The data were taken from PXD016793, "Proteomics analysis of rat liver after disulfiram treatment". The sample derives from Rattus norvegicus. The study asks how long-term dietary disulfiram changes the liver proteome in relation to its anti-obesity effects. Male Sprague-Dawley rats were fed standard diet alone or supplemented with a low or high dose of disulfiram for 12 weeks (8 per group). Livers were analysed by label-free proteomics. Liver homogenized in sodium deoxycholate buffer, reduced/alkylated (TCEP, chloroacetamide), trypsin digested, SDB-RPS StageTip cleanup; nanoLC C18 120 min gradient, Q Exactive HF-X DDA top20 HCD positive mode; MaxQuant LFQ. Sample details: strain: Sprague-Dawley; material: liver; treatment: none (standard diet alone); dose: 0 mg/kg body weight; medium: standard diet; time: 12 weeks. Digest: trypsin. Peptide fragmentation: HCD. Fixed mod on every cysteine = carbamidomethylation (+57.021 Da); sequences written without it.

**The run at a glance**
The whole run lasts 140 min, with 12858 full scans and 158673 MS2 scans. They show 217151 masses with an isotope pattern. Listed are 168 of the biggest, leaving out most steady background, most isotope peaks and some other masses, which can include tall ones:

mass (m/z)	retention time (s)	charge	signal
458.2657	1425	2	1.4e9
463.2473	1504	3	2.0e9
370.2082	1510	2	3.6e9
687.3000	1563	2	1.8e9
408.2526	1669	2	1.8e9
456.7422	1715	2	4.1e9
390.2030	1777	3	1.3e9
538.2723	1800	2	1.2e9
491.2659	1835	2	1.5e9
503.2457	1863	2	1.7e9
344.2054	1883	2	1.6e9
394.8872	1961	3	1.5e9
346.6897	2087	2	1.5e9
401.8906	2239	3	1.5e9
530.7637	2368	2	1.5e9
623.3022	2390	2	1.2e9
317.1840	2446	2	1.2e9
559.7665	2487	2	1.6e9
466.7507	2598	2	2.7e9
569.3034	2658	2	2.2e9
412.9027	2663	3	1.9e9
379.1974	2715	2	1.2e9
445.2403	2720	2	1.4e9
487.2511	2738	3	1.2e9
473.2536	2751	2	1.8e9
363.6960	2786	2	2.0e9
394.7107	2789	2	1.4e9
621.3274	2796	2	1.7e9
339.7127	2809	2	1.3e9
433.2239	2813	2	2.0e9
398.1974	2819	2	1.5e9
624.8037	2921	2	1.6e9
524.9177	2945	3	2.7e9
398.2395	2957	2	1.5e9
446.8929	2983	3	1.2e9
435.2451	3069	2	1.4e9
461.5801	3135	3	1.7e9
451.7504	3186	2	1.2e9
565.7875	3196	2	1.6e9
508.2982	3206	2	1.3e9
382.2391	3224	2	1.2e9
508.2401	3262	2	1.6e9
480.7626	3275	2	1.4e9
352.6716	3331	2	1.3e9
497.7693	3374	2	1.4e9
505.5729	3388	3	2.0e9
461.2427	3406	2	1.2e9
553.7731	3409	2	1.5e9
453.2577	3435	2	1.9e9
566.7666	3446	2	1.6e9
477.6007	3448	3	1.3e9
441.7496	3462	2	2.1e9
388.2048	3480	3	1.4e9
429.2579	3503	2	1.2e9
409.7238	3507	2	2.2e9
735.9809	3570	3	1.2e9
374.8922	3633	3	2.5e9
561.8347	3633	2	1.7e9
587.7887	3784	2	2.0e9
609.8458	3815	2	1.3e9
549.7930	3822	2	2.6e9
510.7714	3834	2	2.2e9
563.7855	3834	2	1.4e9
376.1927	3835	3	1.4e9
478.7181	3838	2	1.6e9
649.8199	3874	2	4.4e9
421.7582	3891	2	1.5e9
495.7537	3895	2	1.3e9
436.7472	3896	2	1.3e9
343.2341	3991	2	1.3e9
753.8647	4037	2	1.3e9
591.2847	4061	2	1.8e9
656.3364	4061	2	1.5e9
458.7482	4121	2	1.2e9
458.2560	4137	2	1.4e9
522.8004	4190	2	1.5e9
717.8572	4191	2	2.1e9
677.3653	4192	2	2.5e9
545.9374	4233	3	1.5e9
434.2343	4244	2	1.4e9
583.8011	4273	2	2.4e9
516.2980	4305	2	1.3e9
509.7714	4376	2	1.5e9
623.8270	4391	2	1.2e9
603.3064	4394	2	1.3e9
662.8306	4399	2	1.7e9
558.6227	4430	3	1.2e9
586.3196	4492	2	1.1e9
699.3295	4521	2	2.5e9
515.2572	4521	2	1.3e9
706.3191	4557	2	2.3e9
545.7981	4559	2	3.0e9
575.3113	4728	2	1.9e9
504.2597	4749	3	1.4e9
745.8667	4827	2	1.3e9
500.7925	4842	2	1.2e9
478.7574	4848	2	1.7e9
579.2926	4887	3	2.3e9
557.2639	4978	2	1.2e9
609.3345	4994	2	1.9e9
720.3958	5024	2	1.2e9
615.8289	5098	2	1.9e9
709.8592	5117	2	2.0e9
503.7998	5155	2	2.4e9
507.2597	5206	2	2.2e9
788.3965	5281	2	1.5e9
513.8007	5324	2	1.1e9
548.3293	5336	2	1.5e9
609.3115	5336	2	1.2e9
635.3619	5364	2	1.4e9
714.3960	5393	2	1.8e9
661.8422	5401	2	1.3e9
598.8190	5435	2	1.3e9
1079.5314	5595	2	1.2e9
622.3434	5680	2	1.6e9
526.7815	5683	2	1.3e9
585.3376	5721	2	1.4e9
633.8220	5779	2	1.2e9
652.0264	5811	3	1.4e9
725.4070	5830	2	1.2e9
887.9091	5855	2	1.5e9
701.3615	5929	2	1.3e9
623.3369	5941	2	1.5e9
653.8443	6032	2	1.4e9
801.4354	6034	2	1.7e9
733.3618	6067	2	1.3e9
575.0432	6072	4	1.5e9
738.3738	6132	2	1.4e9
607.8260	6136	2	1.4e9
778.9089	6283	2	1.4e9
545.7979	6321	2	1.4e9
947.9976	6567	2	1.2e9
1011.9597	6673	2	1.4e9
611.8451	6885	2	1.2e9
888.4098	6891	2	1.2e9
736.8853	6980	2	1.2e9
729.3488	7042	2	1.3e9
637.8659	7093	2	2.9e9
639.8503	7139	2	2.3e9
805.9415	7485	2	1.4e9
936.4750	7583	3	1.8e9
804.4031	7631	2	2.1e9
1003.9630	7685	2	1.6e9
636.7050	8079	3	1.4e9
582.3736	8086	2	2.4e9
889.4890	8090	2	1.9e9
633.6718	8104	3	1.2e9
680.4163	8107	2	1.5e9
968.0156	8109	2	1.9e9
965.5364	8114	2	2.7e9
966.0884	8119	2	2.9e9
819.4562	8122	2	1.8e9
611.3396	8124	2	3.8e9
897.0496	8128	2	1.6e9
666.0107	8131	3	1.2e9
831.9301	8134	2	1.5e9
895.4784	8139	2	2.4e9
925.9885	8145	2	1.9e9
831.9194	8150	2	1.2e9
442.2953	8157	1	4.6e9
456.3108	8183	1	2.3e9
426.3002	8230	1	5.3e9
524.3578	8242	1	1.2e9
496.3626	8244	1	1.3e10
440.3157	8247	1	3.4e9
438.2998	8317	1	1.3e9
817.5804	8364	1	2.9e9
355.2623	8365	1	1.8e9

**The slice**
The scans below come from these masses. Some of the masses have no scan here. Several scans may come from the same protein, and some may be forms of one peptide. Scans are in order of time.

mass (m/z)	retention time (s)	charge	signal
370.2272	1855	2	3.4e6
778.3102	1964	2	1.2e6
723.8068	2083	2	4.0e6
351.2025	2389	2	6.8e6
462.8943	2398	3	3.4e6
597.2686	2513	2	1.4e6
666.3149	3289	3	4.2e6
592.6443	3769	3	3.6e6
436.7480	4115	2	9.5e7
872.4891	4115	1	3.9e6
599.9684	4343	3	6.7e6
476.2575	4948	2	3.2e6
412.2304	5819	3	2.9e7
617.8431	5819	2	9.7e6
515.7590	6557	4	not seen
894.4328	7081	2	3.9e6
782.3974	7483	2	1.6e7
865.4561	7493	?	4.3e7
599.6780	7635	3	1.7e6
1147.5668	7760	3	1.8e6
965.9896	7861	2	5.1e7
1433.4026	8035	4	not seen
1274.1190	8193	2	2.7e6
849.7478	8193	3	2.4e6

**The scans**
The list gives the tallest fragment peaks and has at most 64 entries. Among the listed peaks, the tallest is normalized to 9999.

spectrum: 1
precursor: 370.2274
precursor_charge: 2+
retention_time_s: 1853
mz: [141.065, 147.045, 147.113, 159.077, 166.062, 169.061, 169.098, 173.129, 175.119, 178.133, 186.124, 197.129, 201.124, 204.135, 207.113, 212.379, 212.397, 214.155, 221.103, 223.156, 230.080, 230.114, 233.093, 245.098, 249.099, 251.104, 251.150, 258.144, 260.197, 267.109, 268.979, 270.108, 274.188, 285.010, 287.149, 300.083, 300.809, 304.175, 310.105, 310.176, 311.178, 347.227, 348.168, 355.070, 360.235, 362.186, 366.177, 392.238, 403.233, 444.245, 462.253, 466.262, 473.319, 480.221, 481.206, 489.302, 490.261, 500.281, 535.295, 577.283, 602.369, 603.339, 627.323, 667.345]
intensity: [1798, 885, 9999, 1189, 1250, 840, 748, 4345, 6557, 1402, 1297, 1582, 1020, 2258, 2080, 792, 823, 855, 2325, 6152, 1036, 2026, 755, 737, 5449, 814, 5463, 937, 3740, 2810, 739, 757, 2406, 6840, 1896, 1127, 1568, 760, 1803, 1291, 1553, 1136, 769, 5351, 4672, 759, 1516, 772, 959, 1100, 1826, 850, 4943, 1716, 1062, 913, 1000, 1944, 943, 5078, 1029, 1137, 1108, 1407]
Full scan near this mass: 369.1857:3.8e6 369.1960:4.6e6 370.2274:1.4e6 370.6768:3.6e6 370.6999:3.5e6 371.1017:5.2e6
Assignments: no assignments
Ranking: none found

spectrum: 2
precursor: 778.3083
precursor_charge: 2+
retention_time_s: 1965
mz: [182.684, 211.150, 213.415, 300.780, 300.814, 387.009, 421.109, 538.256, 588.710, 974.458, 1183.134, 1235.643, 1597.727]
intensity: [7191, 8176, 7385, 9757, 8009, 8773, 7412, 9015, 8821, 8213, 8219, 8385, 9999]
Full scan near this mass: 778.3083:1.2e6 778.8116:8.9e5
Assignments: {"y4": 538.256}
Ranking:
#1 DREEDEEDAYER, 50%
#2 none of these, 50%
From: RNA-binding protein 25 (Rbm25, A0A8I6GMR5), if the peptide is right

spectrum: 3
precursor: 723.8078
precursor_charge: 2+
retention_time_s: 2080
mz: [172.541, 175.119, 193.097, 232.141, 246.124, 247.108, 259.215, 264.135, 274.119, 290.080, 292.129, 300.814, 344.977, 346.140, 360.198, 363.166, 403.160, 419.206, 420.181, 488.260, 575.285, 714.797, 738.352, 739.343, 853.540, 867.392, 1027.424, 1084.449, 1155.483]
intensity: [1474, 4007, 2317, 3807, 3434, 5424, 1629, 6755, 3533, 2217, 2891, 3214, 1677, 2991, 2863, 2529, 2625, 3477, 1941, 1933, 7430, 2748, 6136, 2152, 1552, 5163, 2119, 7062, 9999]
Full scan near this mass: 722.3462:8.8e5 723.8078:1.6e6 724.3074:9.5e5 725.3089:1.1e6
Assignments: {"y1": 175.119, "y2": 232.141, "y3": 360.198, "y4": 488.260, "y5": 575.285, "y6": 738.352, "y7": 867.392, "y8": 1027.424, "y9": 1084.449, "y10": 1155.483, "b2": 292.129, "b3": 363.166, "b4": 420.181, "b2-H2O": 274.119, "b3-NH3": 346.140, "b4-NH3": 403.160, "a2": 264.135, "p-H2O²⁺": 714.797, "CE internal": 290.080}
Ranking:
#1 QYAGCEYSQQGR, 99%
From: Protein YIPF5 (Yipf5, Q5XID0)

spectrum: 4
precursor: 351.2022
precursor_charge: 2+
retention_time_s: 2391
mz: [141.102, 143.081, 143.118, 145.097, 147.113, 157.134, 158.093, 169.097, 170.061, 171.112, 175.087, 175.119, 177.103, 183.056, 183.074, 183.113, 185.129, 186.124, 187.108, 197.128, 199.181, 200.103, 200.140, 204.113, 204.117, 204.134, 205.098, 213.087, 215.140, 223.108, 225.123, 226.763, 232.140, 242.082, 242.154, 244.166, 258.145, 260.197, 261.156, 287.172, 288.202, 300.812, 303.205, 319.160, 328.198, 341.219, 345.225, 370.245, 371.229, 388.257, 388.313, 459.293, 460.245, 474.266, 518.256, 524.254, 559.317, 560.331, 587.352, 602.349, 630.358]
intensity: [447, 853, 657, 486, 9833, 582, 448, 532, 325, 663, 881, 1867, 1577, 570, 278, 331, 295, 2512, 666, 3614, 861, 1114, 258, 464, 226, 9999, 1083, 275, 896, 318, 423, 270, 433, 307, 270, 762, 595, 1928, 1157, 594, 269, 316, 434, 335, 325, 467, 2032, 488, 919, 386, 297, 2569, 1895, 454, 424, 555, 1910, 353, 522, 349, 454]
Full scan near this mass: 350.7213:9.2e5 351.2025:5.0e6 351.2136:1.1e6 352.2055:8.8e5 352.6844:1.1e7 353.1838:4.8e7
Assignments: {"y1": 175.119, "y2": 232.140, "y3": 345.225, "y5": 559.317, "y6": 630.358, "b2": 143.081, "b3": 242.154, "y1-NH3": 158.093, "y3-NH3": 328.198}
Ranking:
#1 AAVDLGR, 95%
From: RNA uridylyltransferase (Tut7, A0A8I6GE00)

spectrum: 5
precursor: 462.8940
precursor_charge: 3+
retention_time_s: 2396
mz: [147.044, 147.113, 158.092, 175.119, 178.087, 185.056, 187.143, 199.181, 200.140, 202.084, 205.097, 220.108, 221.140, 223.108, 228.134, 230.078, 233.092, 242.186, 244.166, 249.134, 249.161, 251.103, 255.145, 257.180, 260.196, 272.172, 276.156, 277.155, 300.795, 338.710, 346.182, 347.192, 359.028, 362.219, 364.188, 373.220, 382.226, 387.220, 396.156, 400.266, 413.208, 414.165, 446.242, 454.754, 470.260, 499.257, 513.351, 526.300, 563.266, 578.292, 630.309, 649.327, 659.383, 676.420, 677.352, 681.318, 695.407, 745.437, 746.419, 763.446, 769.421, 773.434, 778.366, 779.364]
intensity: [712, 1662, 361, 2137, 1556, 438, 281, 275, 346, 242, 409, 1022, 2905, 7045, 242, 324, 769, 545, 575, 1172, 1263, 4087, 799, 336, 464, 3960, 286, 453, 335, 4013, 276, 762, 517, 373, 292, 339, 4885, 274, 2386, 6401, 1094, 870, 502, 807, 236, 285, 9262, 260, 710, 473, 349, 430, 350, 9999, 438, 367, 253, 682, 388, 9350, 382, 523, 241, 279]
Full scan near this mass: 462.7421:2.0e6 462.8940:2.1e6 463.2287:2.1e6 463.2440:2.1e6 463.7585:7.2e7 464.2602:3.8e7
Assignments: {"y1": 147.113, "y2": 260.196, "y4": 526.300, "y6": 769.421, "b2": 230.078, "y2-H2O": 242.186, "a2": 202.084}
Ranking:
#1 DNSGMIDKHELK, 90%
From: Programmed cell death protein 6 (Pdcd6, G3V7W1)

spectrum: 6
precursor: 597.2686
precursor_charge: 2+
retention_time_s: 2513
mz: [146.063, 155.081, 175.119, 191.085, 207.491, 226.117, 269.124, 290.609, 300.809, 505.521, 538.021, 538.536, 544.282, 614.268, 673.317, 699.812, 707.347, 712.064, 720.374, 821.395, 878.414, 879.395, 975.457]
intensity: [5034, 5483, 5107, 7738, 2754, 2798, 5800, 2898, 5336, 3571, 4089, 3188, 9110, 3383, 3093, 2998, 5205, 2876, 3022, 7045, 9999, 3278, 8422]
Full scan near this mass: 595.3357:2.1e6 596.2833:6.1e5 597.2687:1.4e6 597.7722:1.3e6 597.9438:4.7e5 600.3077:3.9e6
Assignments: {"y1": 175.119, "y5": 544.282, "y6": 707.347, "y7": 821.395, "y8": 878.414, "y9": 975.457, "a2": 191.085, "PG internal": 155.081, "PGN internal": 269.124}
Ranking:
#1 MSPGNYGNTPR, 90%
From: RNA uridylyltransferase (Tut7, A0A8I6GE00)

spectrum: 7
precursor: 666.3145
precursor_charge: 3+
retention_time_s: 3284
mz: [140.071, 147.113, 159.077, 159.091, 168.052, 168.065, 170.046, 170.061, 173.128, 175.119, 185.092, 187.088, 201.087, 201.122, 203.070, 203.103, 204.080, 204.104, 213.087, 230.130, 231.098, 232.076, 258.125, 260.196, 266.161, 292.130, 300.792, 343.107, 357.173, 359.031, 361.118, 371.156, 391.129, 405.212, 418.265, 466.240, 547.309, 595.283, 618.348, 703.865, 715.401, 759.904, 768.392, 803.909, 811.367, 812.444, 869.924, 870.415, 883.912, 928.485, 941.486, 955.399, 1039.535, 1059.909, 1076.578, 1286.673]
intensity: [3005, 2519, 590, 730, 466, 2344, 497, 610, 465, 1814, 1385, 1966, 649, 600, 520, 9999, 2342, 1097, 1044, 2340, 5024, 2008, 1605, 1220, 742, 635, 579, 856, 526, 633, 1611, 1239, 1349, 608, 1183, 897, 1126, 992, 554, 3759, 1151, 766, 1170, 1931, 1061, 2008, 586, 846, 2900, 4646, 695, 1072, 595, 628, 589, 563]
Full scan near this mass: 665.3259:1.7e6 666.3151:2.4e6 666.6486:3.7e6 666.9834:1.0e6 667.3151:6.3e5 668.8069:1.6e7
Assignments: {"y1": 147.113, "y2": 260.196, "y4": 418.265, "y5": 547.309, "y6": 618.348, "y7": 715.401, "y8": 812.444, "y9": 941.486, "y13²⁺": 703.865, "y14²⁺": 768.392, "y15²⁺": 803.909, "y16²⁺": 883.912, "b2": 231.098, "b3": 391.129, "y4-NH3²⁺": 201.122, "b2-H2O": 213.087, "a2": 203.103, "GT internal": 159.077, "AE internal": 201.087, "CA-CO internal": 204.080, "CA internal": 232.076, "ECA-H2O internal": 343.107, "ECA internal": 361.118, "PPRD internal": 466.240, "PPRDE internal": 595.283}
Ranking:
#1 TECAEPPRDEPPAEGTLK, 99%
From: Serine/threonine-protein phosphatase 5 (Ppp5c, P53042)

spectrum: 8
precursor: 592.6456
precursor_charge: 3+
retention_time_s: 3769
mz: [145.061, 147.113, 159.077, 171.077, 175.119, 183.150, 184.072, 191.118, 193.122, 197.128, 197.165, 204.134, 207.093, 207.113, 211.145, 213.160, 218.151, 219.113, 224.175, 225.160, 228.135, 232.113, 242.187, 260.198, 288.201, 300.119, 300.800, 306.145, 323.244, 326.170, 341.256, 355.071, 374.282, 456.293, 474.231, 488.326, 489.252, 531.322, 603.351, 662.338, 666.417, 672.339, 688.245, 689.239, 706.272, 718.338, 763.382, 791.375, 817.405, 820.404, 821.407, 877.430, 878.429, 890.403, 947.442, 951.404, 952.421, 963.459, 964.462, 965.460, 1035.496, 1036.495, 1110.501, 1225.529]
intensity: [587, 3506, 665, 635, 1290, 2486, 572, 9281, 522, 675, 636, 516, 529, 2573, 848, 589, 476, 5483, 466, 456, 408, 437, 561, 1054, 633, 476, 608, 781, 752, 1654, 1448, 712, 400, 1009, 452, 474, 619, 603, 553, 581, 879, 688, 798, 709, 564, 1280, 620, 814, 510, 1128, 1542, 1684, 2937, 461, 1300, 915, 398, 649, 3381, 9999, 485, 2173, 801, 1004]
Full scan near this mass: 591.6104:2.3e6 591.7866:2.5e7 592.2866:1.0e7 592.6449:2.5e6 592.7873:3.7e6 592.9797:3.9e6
Assignments: {"y1": 147.113, "y2": 218.151, "y5": 531.322, "y9": 947.442, "y9²⁺": 474.231, "y10": 1110.501, "y11": 1225.529, "y13²⁺": 718.338, "b2": 242.187, "b3": 341.256, "b6": 666.417, "b2-H2O": 224.175, "b2-NH3": 225.160, "b3-H2O": 323.244, "b4-NH3²⁺": 211.145}
Ranking:
#1 KLVPLDYGEDDKNAAK, 99%
From: RNA-binding protein 25 (Rbm25, A0A8I6GMR5)

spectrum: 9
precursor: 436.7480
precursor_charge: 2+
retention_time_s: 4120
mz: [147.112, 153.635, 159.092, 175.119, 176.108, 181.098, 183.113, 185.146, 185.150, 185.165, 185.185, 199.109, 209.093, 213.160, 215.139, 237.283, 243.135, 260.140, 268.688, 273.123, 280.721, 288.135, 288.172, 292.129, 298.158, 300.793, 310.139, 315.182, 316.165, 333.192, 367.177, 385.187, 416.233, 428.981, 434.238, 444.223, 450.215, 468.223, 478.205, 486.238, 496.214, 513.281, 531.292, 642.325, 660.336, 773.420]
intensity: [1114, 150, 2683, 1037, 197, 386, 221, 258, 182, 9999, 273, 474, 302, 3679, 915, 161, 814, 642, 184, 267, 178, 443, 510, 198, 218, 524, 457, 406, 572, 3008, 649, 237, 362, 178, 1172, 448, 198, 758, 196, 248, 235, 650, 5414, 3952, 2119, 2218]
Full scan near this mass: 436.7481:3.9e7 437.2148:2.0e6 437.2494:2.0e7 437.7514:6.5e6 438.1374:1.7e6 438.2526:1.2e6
Assignments: {"y1": 147.112, "y2": 333.192, "y3": 434.238, "y4": 531.292, "y5": 660.336, "y6": 773.420, "b2": 213.160, "y2-H2O": 315.182, "y2-NH3": 316.165, "y3-H2O": 416.233, "y4-H2O": 513.281, "y5-H2O": 642.325, "a2": 185.165, "PT-H2O internal": 181.098, "PT internal": 199.109, "LE-CO internal": 215.139, "LE internal": 243.135, "TW-CO internal": 260.140, "TW internal": 288.135, "PTW-H2O internal": 367.177, "PTW internal": 385.187, "imm W": 159.092}
Ranking:
#1 VLEPTWK, 99%
From: Thiol S-methyltransferase TMT1B (Tmt1b, Q562C4)

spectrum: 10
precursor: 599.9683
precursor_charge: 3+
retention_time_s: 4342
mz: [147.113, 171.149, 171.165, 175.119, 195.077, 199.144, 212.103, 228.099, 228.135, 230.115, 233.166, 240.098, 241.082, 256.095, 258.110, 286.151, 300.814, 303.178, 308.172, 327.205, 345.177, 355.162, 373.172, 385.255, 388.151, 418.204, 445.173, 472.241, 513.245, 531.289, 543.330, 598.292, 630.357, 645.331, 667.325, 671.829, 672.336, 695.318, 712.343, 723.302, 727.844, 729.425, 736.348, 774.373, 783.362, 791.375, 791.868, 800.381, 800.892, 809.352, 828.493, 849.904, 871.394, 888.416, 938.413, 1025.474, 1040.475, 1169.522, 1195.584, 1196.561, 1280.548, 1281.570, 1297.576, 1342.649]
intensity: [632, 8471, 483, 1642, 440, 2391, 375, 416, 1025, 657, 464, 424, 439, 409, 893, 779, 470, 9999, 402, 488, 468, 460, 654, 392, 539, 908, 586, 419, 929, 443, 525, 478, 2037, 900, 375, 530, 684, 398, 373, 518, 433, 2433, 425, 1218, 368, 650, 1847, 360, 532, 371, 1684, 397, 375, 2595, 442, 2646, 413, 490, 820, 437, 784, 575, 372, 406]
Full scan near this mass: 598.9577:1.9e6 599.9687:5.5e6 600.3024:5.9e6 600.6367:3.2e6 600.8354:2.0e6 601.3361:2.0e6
Assignments: {"y1": 175.119, "y2": 303.178, "y3": 418.204, "y4": 531.289, "y5": 645.331, "y6": 774.373, "y7": 888.416, "y8": 1025.474, "y8²⁺": 513.245, "y10": 1195.584, "y10²⁺": 598.292, "y11": 1342.649, "y11²⁺": 671.829, "y12²⁺": 736.348, "y13²⁺": 800.381, "y14²⁺": 849.904, "b2": 199.144, "b3": 327.205, "y2-NH3": 286.151, "y7-NH3": 871.394, "y12-NH3²⁺": 727.844, "y13-H2O²⁺": 791.375, "y13-NH3²⁺": 791.868, "a2": 171.149, "VQ internal": 228.135, "QE-CO internal": 230.115, "QE-H2O internal": 240.098, "QE internal": 258.110, "GLH internal": 308.172, "y11²⁺ iso1": 672.336}
Ranking:
#1 VVQEFGLHNENLDQR, 99%
From: RNA uridylyltransferase (Tut7, A0A8I6GE00)

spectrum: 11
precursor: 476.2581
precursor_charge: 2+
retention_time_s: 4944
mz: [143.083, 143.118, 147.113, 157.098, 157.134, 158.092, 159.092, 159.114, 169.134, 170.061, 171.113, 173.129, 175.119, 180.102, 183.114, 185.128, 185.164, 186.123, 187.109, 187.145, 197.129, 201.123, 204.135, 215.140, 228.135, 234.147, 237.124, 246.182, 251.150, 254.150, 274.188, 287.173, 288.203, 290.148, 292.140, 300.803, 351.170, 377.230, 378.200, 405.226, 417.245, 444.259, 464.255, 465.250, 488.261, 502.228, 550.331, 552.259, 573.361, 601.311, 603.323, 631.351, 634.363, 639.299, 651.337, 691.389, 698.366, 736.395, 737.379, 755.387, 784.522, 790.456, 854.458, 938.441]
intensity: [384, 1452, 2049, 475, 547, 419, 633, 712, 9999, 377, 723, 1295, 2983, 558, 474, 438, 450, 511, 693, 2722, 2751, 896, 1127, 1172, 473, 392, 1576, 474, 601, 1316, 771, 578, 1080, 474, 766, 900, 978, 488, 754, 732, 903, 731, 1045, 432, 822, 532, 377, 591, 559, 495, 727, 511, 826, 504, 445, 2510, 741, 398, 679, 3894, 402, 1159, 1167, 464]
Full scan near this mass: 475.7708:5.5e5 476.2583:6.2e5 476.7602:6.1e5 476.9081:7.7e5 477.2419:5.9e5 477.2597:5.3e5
Assignments: {"y1": 147.113, "y2": 204.135, "y3": 351.170, "y4": 464.255, "y5": 601.311, "y6": 698.366, "y7": 755.387, "y7²⁺": 378.200, "y8": 854.458, "b2": 197.129, "b3": 254.150, "b5": 488.261, "y2-H2O": 186.123, "y2-NH3": 187.109, "y3-CH4SO": 287.173, "y6-CH4SO": 634.363, "y7-CH4SO": 691.389, "y8-CH4SO": 790.456, "a2": 169.134, "p-CH4SO²⁺": 444.259, "VG internal": 157.098, "HI internal": 251.150, "GPH internal": 292.140, "GPHI internal": 405.226, "PHIM(+15.99)G internal": 552.259}
Ranking:
#1 PVGPHIM(+15.99)GK, 99%
From: Thiol S-methyltransferase TMT1B (Tmt1b, Q562C4)

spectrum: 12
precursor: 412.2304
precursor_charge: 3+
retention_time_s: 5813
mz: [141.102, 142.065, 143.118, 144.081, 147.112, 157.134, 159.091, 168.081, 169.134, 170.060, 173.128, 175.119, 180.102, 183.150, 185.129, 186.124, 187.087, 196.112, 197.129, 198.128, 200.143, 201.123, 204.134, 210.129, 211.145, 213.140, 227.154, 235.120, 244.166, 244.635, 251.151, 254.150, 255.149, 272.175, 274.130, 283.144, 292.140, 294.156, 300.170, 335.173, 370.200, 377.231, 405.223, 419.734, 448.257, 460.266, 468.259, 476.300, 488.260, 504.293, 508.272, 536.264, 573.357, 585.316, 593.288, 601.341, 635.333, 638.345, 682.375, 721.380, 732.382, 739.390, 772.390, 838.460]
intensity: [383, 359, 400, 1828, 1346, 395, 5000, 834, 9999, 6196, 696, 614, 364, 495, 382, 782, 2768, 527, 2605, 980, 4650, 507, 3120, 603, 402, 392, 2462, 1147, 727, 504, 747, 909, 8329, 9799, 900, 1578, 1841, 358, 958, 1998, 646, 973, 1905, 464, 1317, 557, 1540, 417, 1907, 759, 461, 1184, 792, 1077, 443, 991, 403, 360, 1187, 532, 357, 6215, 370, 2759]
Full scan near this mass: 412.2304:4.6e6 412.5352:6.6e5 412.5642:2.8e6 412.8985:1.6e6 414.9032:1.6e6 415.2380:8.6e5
Assignments: {"y1": 147.112, "y2": 204.134, "y3": 335.173, "y4": 448.257, "y5": 585.316, "y6": 682.375, "y7": 739.390, "y7²⁺": 370.200, "y8": 838.460, "y8²⁺": 419.734, "y9²⁺": 468.259, "b2": 300.170, "y2-H2O": 186.124, "a2": 272.175, "PVG internal": 254.150, "GPH internal": 292.140, "GPHI internal": 405.223, "PVGPH internal": 488.260, "PHIMG internal": 536.264, "PVGPHI internal": 601.341, "imm W": 159.091}
Ranking:
#1 WLPVGPHIMGK, 99%
From: Thiol S-methyltransferase TMT1B (Tmt1b, Q562C4)

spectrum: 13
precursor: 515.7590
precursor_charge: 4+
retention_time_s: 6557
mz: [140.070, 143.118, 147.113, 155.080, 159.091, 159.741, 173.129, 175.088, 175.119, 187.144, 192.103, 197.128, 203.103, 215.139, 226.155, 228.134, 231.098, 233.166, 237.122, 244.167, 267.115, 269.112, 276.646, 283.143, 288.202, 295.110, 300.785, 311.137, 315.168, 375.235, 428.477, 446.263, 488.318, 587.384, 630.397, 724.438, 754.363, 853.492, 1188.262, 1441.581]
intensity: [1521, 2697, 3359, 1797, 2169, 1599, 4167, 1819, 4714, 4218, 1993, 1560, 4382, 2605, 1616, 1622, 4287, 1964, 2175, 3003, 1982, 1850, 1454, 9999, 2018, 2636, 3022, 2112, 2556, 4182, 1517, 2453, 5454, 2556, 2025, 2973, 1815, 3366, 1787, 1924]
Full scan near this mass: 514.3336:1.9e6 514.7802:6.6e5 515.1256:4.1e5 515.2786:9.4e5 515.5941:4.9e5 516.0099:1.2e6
Assignments: {"y1": 175.119, "y2": 288.202, "y3": 375.235, "y4": 488.318, "y5": 587.384, "y6": 724.438, "y7": 853.492, "b2": 311.137, "a2": 283.143}
Ranking:
#1 FYTEEFDFKEHVISIR, 99%
From: RNA uridylyltransferase (Tut7, A0A8I6GE00)

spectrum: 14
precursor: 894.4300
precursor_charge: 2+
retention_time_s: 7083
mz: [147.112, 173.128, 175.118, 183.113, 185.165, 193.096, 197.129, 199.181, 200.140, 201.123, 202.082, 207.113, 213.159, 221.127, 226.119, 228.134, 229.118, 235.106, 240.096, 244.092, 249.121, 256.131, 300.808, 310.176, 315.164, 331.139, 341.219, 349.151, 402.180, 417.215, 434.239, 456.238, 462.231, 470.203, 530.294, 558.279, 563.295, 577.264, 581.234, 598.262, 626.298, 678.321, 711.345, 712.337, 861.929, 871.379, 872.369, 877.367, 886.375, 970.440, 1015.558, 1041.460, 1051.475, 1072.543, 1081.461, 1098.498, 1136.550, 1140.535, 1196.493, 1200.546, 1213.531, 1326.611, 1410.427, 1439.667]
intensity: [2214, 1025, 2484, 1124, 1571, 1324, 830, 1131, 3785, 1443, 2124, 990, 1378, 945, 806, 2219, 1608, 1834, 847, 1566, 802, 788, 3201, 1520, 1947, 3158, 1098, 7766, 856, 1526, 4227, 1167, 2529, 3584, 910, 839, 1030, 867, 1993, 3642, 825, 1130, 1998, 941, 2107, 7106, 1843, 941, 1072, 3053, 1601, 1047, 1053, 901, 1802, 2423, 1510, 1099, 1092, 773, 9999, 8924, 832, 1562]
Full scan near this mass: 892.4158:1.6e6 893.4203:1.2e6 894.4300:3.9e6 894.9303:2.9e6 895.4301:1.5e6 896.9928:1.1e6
Assignments: {"y1": 147.112, "y2": 310.176, "y3": 470.203, "y4": 598.262, "y5": 711.345, "y6": 871.379, "y7": 970.440, "y8": 1098.498, "y9": 1213.531, "y10": 1326.611, "b2": 235.106, "b3": 349.151, "b4": 462.231, "y4-NH3": 581.234, "y8-NH3": 1081.461, "y9-NH3": 1196.493, "b3-H2O": 331.139, "a2": 207.113, "a4": 434.239, "NI-CO internal": 200.140, "LD-CO internal": 201.123, "SN internal": 202.082, "NI internal": 228.134, "LD internal": 229.118, "DQ internal": 244.092, "SNI internal": 315.164, "NIL internal": 341.219, "CIQ internal": 402.180}
Ranking:
#1 FSNILDQVCIQCYK, 99%
From: RNA uridylyltransferase (Tut7, A0A8I6GE00)

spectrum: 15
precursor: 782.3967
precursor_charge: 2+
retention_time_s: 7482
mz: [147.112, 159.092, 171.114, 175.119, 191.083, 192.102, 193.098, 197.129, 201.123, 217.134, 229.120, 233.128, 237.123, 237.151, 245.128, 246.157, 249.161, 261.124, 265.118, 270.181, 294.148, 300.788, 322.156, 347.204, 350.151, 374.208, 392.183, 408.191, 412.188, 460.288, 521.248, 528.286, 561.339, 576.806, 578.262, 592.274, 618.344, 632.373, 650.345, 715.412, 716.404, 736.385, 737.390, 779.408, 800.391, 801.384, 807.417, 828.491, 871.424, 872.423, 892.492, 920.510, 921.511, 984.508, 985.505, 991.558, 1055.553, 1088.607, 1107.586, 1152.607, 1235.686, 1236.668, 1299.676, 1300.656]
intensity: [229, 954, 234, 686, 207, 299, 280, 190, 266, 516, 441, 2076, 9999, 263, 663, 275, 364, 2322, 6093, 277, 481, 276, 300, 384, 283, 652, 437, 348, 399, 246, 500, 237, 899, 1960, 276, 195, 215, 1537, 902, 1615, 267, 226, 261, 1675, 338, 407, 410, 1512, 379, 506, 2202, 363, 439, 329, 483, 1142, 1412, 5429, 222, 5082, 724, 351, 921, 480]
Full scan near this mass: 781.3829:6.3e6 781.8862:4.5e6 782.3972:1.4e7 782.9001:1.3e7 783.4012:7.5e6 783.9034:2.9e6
Assignments: {"y1": 175.119, "y2": 246.157, "y3": 347.204, "y4": 460.288, "y5": 561.339, "y6": 632.373, "y7": 779.408, "y8": 892.492, "y9": 1055.553, "y9²⁺": 528.286, "y10": 1152.607, "y10²⁺": 576.806, "y11": 1299.676, "y11²⁺": 650.345, "b2": 265.118, "b3": 412.188, "y7-CH4SO": 715.412, "y8-CH4SO": 828.491, "y9-CH4SO": 991.558, "y10-CH4SO": 1088.607, "y11-CH4SO": 1235.686, "y11-CH4SO²⁺": 618.344, "a2": 237.123, "FP-CO internal": 217.134, "PY-CO internal": 233.128, "FP internal": 245.128, "PY internal": 261.124, "PYL internal": 374.208, "YFP internal": 408.191}
Ranking:
#1 TYFPYLM(+15.99)ATLTAR, 99%
From: Thiol S-methyltransferase TMT1B (Tmt1b, Q562C4)
Apparently also in the isolation window: LDYWLAYETIM(+15.99)K (2+, m/z 781.38): y1 147.112, b2 229.120, y2 294.148, b3 392.183, b4 578.262, y6 800.391, y7 871.424, y8 984.508

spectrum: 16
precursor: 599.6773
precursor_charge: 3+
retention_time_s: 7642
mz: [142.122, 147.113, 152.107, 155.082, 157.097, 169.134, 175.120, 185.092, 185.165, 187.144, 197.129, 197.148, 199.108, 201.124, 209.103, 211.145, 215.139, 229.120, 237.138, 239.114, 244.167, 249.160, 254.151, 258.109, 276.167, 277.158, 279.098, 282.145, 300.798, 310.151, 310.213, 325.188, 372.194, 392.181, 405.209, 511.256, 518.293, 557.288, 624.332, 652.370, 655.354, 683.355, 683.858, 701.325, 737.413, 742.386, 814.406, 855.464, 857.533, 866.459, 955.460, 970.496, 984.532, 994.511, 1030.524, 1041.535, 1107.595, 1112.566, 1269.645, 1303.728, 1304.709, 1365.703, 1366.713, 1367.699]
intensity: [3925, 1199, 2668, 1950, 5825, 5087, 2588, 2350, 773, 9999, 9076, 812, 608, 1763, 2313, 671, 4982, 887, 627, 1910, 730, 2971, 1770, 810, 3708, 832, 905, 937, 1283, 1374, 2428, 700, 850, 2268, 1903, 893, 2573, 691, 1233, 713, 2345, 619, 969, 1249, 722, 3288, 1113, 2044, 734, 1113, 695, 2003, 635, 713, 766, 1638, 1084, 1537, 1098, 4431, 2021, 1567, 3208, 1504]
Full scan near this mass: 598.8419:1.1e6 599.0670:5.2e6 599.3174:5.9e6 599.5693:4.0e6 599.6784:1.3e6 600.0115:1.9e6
Assignments: {"y1": 147.113, "y5": 624.332, "y6": 737.413, "y7": 866.459, "y8": 994.511, "y9": 1107.595, "y11": 1303.728, "y11²⁺": 652.370, "b2": 185.092, "b3": 282.145, "a2": 157.097, "a3": 254.151}
Ranking:
#1 SPPVIPVLQEIYKGEK, 99%
From: RNA uridylyltransferase (Tut7, A0A8I6GE00)
Apparently also in the isolation window: LTLYDIAHTPGVAADLSHIETR (4+, m/z 599.07): y1 175.120, b2 215.139, y2 276.167, y3 405.209, y4 518.293, y5 655.354, y6 742.386, y7 855.464, y8 970.496, y9 1041.535, y10 1112.566, y13 1365.703

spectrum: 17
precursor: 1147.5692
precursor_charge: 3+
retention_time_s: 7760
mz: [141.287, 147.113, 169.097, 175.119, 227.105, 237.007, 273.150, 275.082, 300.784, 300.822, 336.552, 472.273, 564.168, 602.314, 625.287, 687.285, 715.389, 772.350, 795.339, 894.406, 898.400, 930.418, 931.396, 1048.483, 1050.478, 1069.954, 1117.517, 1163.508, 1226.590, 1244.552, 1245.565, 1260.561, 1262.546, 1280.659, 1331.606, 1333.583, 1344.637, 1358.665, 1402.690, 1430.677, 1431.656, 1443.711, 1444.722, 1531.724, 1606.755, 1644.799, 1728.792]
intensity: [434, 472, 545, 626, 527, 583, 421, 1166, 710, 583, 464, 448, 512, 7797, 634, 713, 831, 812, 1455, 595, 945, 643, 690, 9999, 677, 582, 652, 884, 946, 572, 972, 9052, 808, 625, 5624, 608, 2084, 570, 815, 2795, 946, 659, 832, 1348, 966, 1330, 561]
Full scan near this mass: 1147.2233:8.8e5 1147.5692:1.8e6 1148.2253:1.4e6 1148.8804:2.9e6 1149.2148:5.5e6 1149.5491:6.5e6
Assignments: {"y1": 175.119, "y7": 795.339, "y8": 894.406, "y10": 1048.483, "y11": 1163.508, "y12": 1260.561, "y13": 1331.606, "y14": 1430.677, "b2": 275.082, "b8": 898.400, "b11": 1226.590, "AP internal": 169.097, "PE internal": 227.105}
Ranking:
#1 NCGPELQVTNIDKLENALVAPDPGVQTSGSCR with an M+1 precursor, 80%
#2 NCGPELQVTNIDKLEN(+0.98)ALVAPDPGVQTSGSCR, 5%
#3 none of these, 15%
From: RNA uridylyltransferase (Tut7, A0A8I6GE00)

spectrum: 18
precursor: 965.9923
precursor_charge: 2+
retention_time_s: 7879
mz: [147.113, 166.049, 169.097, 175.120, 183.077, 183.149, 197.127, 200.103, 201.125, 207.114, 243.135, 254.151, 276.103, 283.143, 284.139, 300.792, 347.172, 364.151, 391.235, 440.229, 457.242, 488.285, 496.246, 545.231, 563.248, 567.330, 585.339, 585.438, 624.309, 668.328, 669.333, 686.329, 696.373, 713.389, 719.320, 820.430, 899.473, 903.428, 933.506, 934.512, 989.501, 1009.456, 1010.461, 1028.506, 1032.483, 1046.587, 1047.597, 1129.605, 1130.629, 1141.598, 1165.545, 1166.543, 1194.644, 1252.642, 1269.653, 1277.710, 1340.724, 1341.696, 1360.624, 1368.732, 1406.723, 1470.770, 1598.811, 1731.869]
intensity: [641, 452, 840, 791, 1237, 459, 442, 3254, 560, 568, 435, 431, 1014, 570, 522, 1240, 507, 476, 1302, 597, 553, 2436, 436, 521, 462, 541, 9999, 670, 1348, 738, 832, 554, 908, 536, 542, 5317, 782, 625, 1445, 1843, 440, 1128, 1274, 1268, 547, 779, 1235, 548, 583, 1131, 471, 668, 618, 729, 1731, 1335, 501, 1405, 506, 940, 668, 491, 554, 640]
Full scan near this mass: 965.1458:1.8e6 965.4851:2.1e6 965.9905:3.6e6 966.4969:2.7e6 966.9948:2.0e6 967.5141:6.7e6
Assignments: {"y1": 147.113, "y3": 391.235, "y4": 488.285, "y5": 585.339, "y6": 713.389, "y7": 899.473, "y8": 1028.506, "y9": 1141.598, "y10": 1269.653, "y11": 1368.732, "y14": 1731.869, "b2": 200.103, "b3": 347.172, "b5": 563.248, "b9": 1032.483, "y6-NH3": 696.373, "y10-NH3": 1252.642, "b2-NH3": 183.077, "b5-H2O": 545.231, "LE internal": 243.135, "FSE internal": 364.151}
Ranking:
#1 AQFSEVQLEWQPPPFK, 99%
From: Thiol S-methyltransferase TMT1B (Tmt1b, Q562C4)

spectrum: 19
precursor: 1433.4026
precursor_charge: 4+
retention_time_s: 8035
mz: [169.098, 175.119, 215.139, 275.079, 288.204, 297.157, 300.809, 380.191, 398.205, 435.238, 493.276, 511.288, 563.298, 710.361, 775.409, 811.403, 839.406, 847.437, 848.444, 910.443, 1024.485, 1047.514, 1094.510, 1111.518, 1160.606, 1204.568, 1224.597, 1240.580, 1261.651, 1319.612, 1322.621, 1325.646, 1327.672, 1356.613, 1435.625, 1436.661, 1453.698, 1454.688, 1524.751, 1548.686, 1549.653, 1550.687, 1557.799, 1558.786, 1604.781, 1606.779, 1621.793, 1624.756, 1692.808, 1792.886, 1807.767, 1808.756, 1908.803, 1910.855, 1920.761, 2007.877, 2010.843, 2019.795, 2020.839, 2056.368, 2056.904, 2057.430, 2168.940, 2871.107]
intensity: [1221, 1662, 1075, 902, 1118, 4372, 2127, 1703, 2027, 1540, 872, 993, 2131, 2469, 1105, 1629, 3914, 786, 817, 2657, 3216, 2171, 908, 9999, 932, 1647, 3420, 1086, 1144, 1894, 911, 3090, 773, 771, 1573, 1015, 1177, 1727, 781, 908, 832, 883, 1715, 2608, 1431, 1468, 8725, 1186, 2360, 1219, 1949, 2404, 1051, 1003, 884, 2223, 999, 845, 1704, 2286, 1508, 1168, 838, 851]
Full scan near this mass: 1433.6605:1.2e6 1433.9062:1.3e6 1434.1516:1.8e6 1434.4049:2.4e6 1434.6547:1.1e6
Assignments: no assignments
Ranking: not identified

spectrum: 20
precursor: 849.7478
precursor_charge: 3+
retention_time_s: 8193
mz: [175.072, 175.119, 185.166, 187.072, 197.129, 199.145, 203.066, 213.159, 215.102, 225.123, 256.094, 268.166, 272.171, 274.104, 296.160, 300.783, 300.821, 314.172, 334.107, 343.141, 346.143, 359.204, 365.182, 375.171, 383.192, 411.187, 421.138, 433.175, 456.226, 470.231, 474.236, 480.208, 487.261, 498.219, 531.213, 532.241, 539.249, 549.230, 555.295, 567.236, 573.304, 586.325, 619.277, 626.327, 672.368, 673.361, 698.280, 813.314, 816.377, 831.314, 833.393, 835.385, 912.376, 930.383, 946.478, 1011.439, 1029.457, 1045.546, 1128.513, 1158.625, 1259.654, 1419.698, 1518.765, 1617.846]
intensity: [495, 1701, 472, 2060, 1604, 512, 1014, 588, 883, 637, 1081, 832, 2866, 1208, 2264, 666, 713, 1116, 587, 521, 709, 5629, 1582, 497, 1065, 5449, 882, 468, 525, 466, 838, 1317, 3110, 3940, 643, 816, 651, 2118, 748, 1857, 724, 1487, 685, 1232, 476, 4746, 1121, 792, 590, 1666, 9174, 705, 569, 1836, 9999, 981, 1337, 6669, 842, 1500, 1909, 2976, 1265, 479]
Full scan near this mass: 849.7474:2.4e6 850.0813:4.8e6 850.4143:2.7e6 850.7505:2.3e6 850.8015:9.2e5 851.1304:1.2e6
Assignments: {"y1": 175.119, "y2": 272.171, "y3": 359.204, "y4": 487.261, "y5": 586.325, "y6": 673.361, "y7": 833.393, "y8": 946.478, "y9": 1045.546, "y10": 1158.625, "y12": 1419.698, "y13": 1518.765, "y14": 1617.846, "b2": 225.123, "b3": 296.160, "b4": 411.187, "b5": 498.219, "b8": 831.314, "b9": 930.383, "b10": 1029.457, "b11": 1128.513, "y4-NH3": 470.231, "y7-NH3": 816.377, "b5-H2O": 480.208, "b6-H2O": 567.236, "b7-H2O": 698.280, "b8-H2O": 813.314, "b9-H2O": 912.376, "b10-H2O": 1011.439, "a2": 197.129, "a3": 268.166, "a4": 383.192, "SS internal": 175.072, "LV-CO internal": 185.166, "AD internal": 187.072, "VV internal": 199.145, "DS internal": 203.066, "LV internal": 213.159, "DV internal": 215.102, "ADS-H2O internal": 256.094, "ADS internal": 274.104, "DVV internal": 314.172, "SMD internal": 334.107, "MDV internal": 346.143, "CTL internal": 375.171, "DSSM internal": 421.138, "SMDV internal": 433.175, "VCTL internal": 474.236}
Ranking:
#1 (-17.03)-QLADSSMDVVVCTLVLCSVQSPR, 99%
From: Thiol S-methyltransferase TMT1B (Tmt1b, Q562C4)

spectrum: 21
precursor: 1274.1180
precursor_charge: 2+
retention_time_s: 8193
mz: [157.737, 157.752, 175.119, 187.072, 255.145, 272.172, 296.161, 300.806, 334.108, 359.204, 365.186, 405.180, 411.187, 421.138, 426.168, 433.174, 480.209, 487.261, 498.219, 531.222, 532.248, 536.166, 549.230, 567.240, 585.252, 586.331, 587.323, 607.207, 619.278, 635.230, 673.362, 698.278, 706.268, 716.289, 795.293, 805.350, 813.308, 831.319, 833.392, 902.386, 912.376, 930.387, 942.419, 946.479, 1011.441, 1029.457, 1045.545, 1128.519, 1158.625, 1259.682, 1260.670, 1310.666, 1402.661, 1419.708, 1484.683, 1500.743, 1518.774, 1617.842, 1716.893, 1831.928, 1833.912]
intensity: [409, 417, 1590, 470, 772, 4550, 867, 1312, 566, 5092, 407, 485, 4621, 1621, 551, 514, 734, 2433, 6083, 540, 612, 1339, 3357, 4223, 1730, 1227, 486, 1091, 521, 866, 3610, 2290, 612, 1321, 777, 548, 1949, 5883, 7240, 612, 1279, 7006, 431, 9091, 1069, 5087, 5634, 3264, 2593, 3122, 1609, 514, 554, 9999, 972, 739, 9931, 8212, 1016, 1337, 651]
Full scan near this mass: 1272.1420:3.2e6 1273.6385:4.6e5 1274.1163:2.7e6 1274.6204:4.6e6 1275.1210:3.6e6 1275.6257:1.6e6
The same neutral mass as scan 20, in a different charge state and at about the same time. The peaks in common include that scan's y6, y7, y8, y9, y10, y12, y13 and y14.
Assignments: {"y1": 175.119, "y2": 272.172, "y3": 359.204, "y4": 487.261, "y5": 586.331, "y6": 673.362, "y7": 833.392, "y8": 946.479, "y9": 1045.545, "y10": 1158.625, "y11": 1259.682, "y12": 1419.708, "y13": 1518.774, "y14": 1617.842, "y16": 1831.928, "b3": 296.161, "b4": 411.187, "b5": 498.219, "b6": 585.252, "b7": 716.289, "b8": 831.319, "b9": 930.387, "b10": 1029.457, "b11": 1128.519, "y2-NH3": 255.145, "b5-H2O": 480.209, "b6-H2O": 567.240, "b7-H2O": 698.278, "b8-H2O": 813.308, "b9-H2O": 912.376, "b10-H2O": 1011.441, "b14-H2O": 1484.683, "a9": 902.386, "AD internal": 187.072, "SMD internal": 334.108, "DSSM internal": 421.138, "SMDV internal": 433.174}
Ranking:
#1 (-17.03)-QLADSSMDVVVCTLVLCSVQSPR, 99%
From: Thiol S-methyltransferase TMT1B (Tmt1b, Q562C4)

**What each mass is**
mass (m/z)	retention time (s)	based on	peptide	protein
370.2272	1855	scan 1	unassigned	-
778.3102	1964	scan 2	DREEDEEDAYER (uncertain)	Rbm25, if the peptide is right
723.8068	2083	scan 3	QYAGCEYSQQGR	Yipf5
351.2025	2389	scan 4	AAVDLGR	Tut7
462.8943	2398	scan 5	DNSGMIDKHELK	Pdcd6
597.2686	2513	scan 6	MSPGNYGNTPR	Tut7
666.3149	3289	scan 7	TECAEPPRDEPPAEGTLK	Ppp5c
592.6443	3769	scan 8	KLVPLDYGEDDKNAAK	Rbm25
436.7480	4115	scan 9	VLEPTWK	Tmt1b
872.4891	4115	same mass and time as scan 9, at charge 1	VLEPTWK	Tmt1b
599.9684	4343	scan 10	VVQEFGLHNENLDQR	Tut7
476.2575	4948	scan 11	PVGPHIM(+15.99)GK	Tmt1b
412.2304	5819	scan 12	WLPVGPHIMGK	Tmt1b
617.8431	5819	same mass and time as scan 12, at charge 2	WLPVGPHIMGK	Tmt1b
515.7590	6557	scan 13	FYTEEFDFKEHVISIR	Tut7
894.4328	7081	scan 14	FSNILDQVCIQCYK	Tut7
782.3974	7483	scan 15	TYFPYLM(+15.99)ATLTAR	Tmt1b
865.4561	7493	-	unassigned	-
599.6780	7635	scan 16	SPPVIPVLQEIYKGEK	Tut7
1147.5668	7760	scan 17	NCGPELQVTNIDKLENALVAPDPGVQTSGSCR with an M+1 precursor (uncertain)	Tut7
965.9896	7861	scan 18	AQFSEVQLEWQPPPFK	Tmt1b
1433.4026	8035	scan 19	unassigned	-
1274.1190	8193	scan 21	(-17.03)-QLADSSMDVVVCTLVLCSVQSPR	Tmt1b
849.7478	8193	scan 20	(-17.03)-QLADSSMDVVVCTLVLCSVQSPR	Tmt1b

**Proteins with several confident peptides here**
- Scans 4, 6, 10, 13, 14, 16 and 17: 7 peptides of RNA uridylyltransferase (Tut7, A0A8I6GE00). These scans cover residues 56-66, 302-316, 659-690, 1001-1014, 1189-1204, 1248-1263 and 1424-1430 of its 1539 residues.
- Scans 9, 11, 12, 15, 18, 20 and 21: 6 peptides of Thiol S-methyltransferase TMT1B (Tmt1b, Q562C4). These scans cover residues 34-46, 132-154, 190-196 and 215-241 of its 244 residues.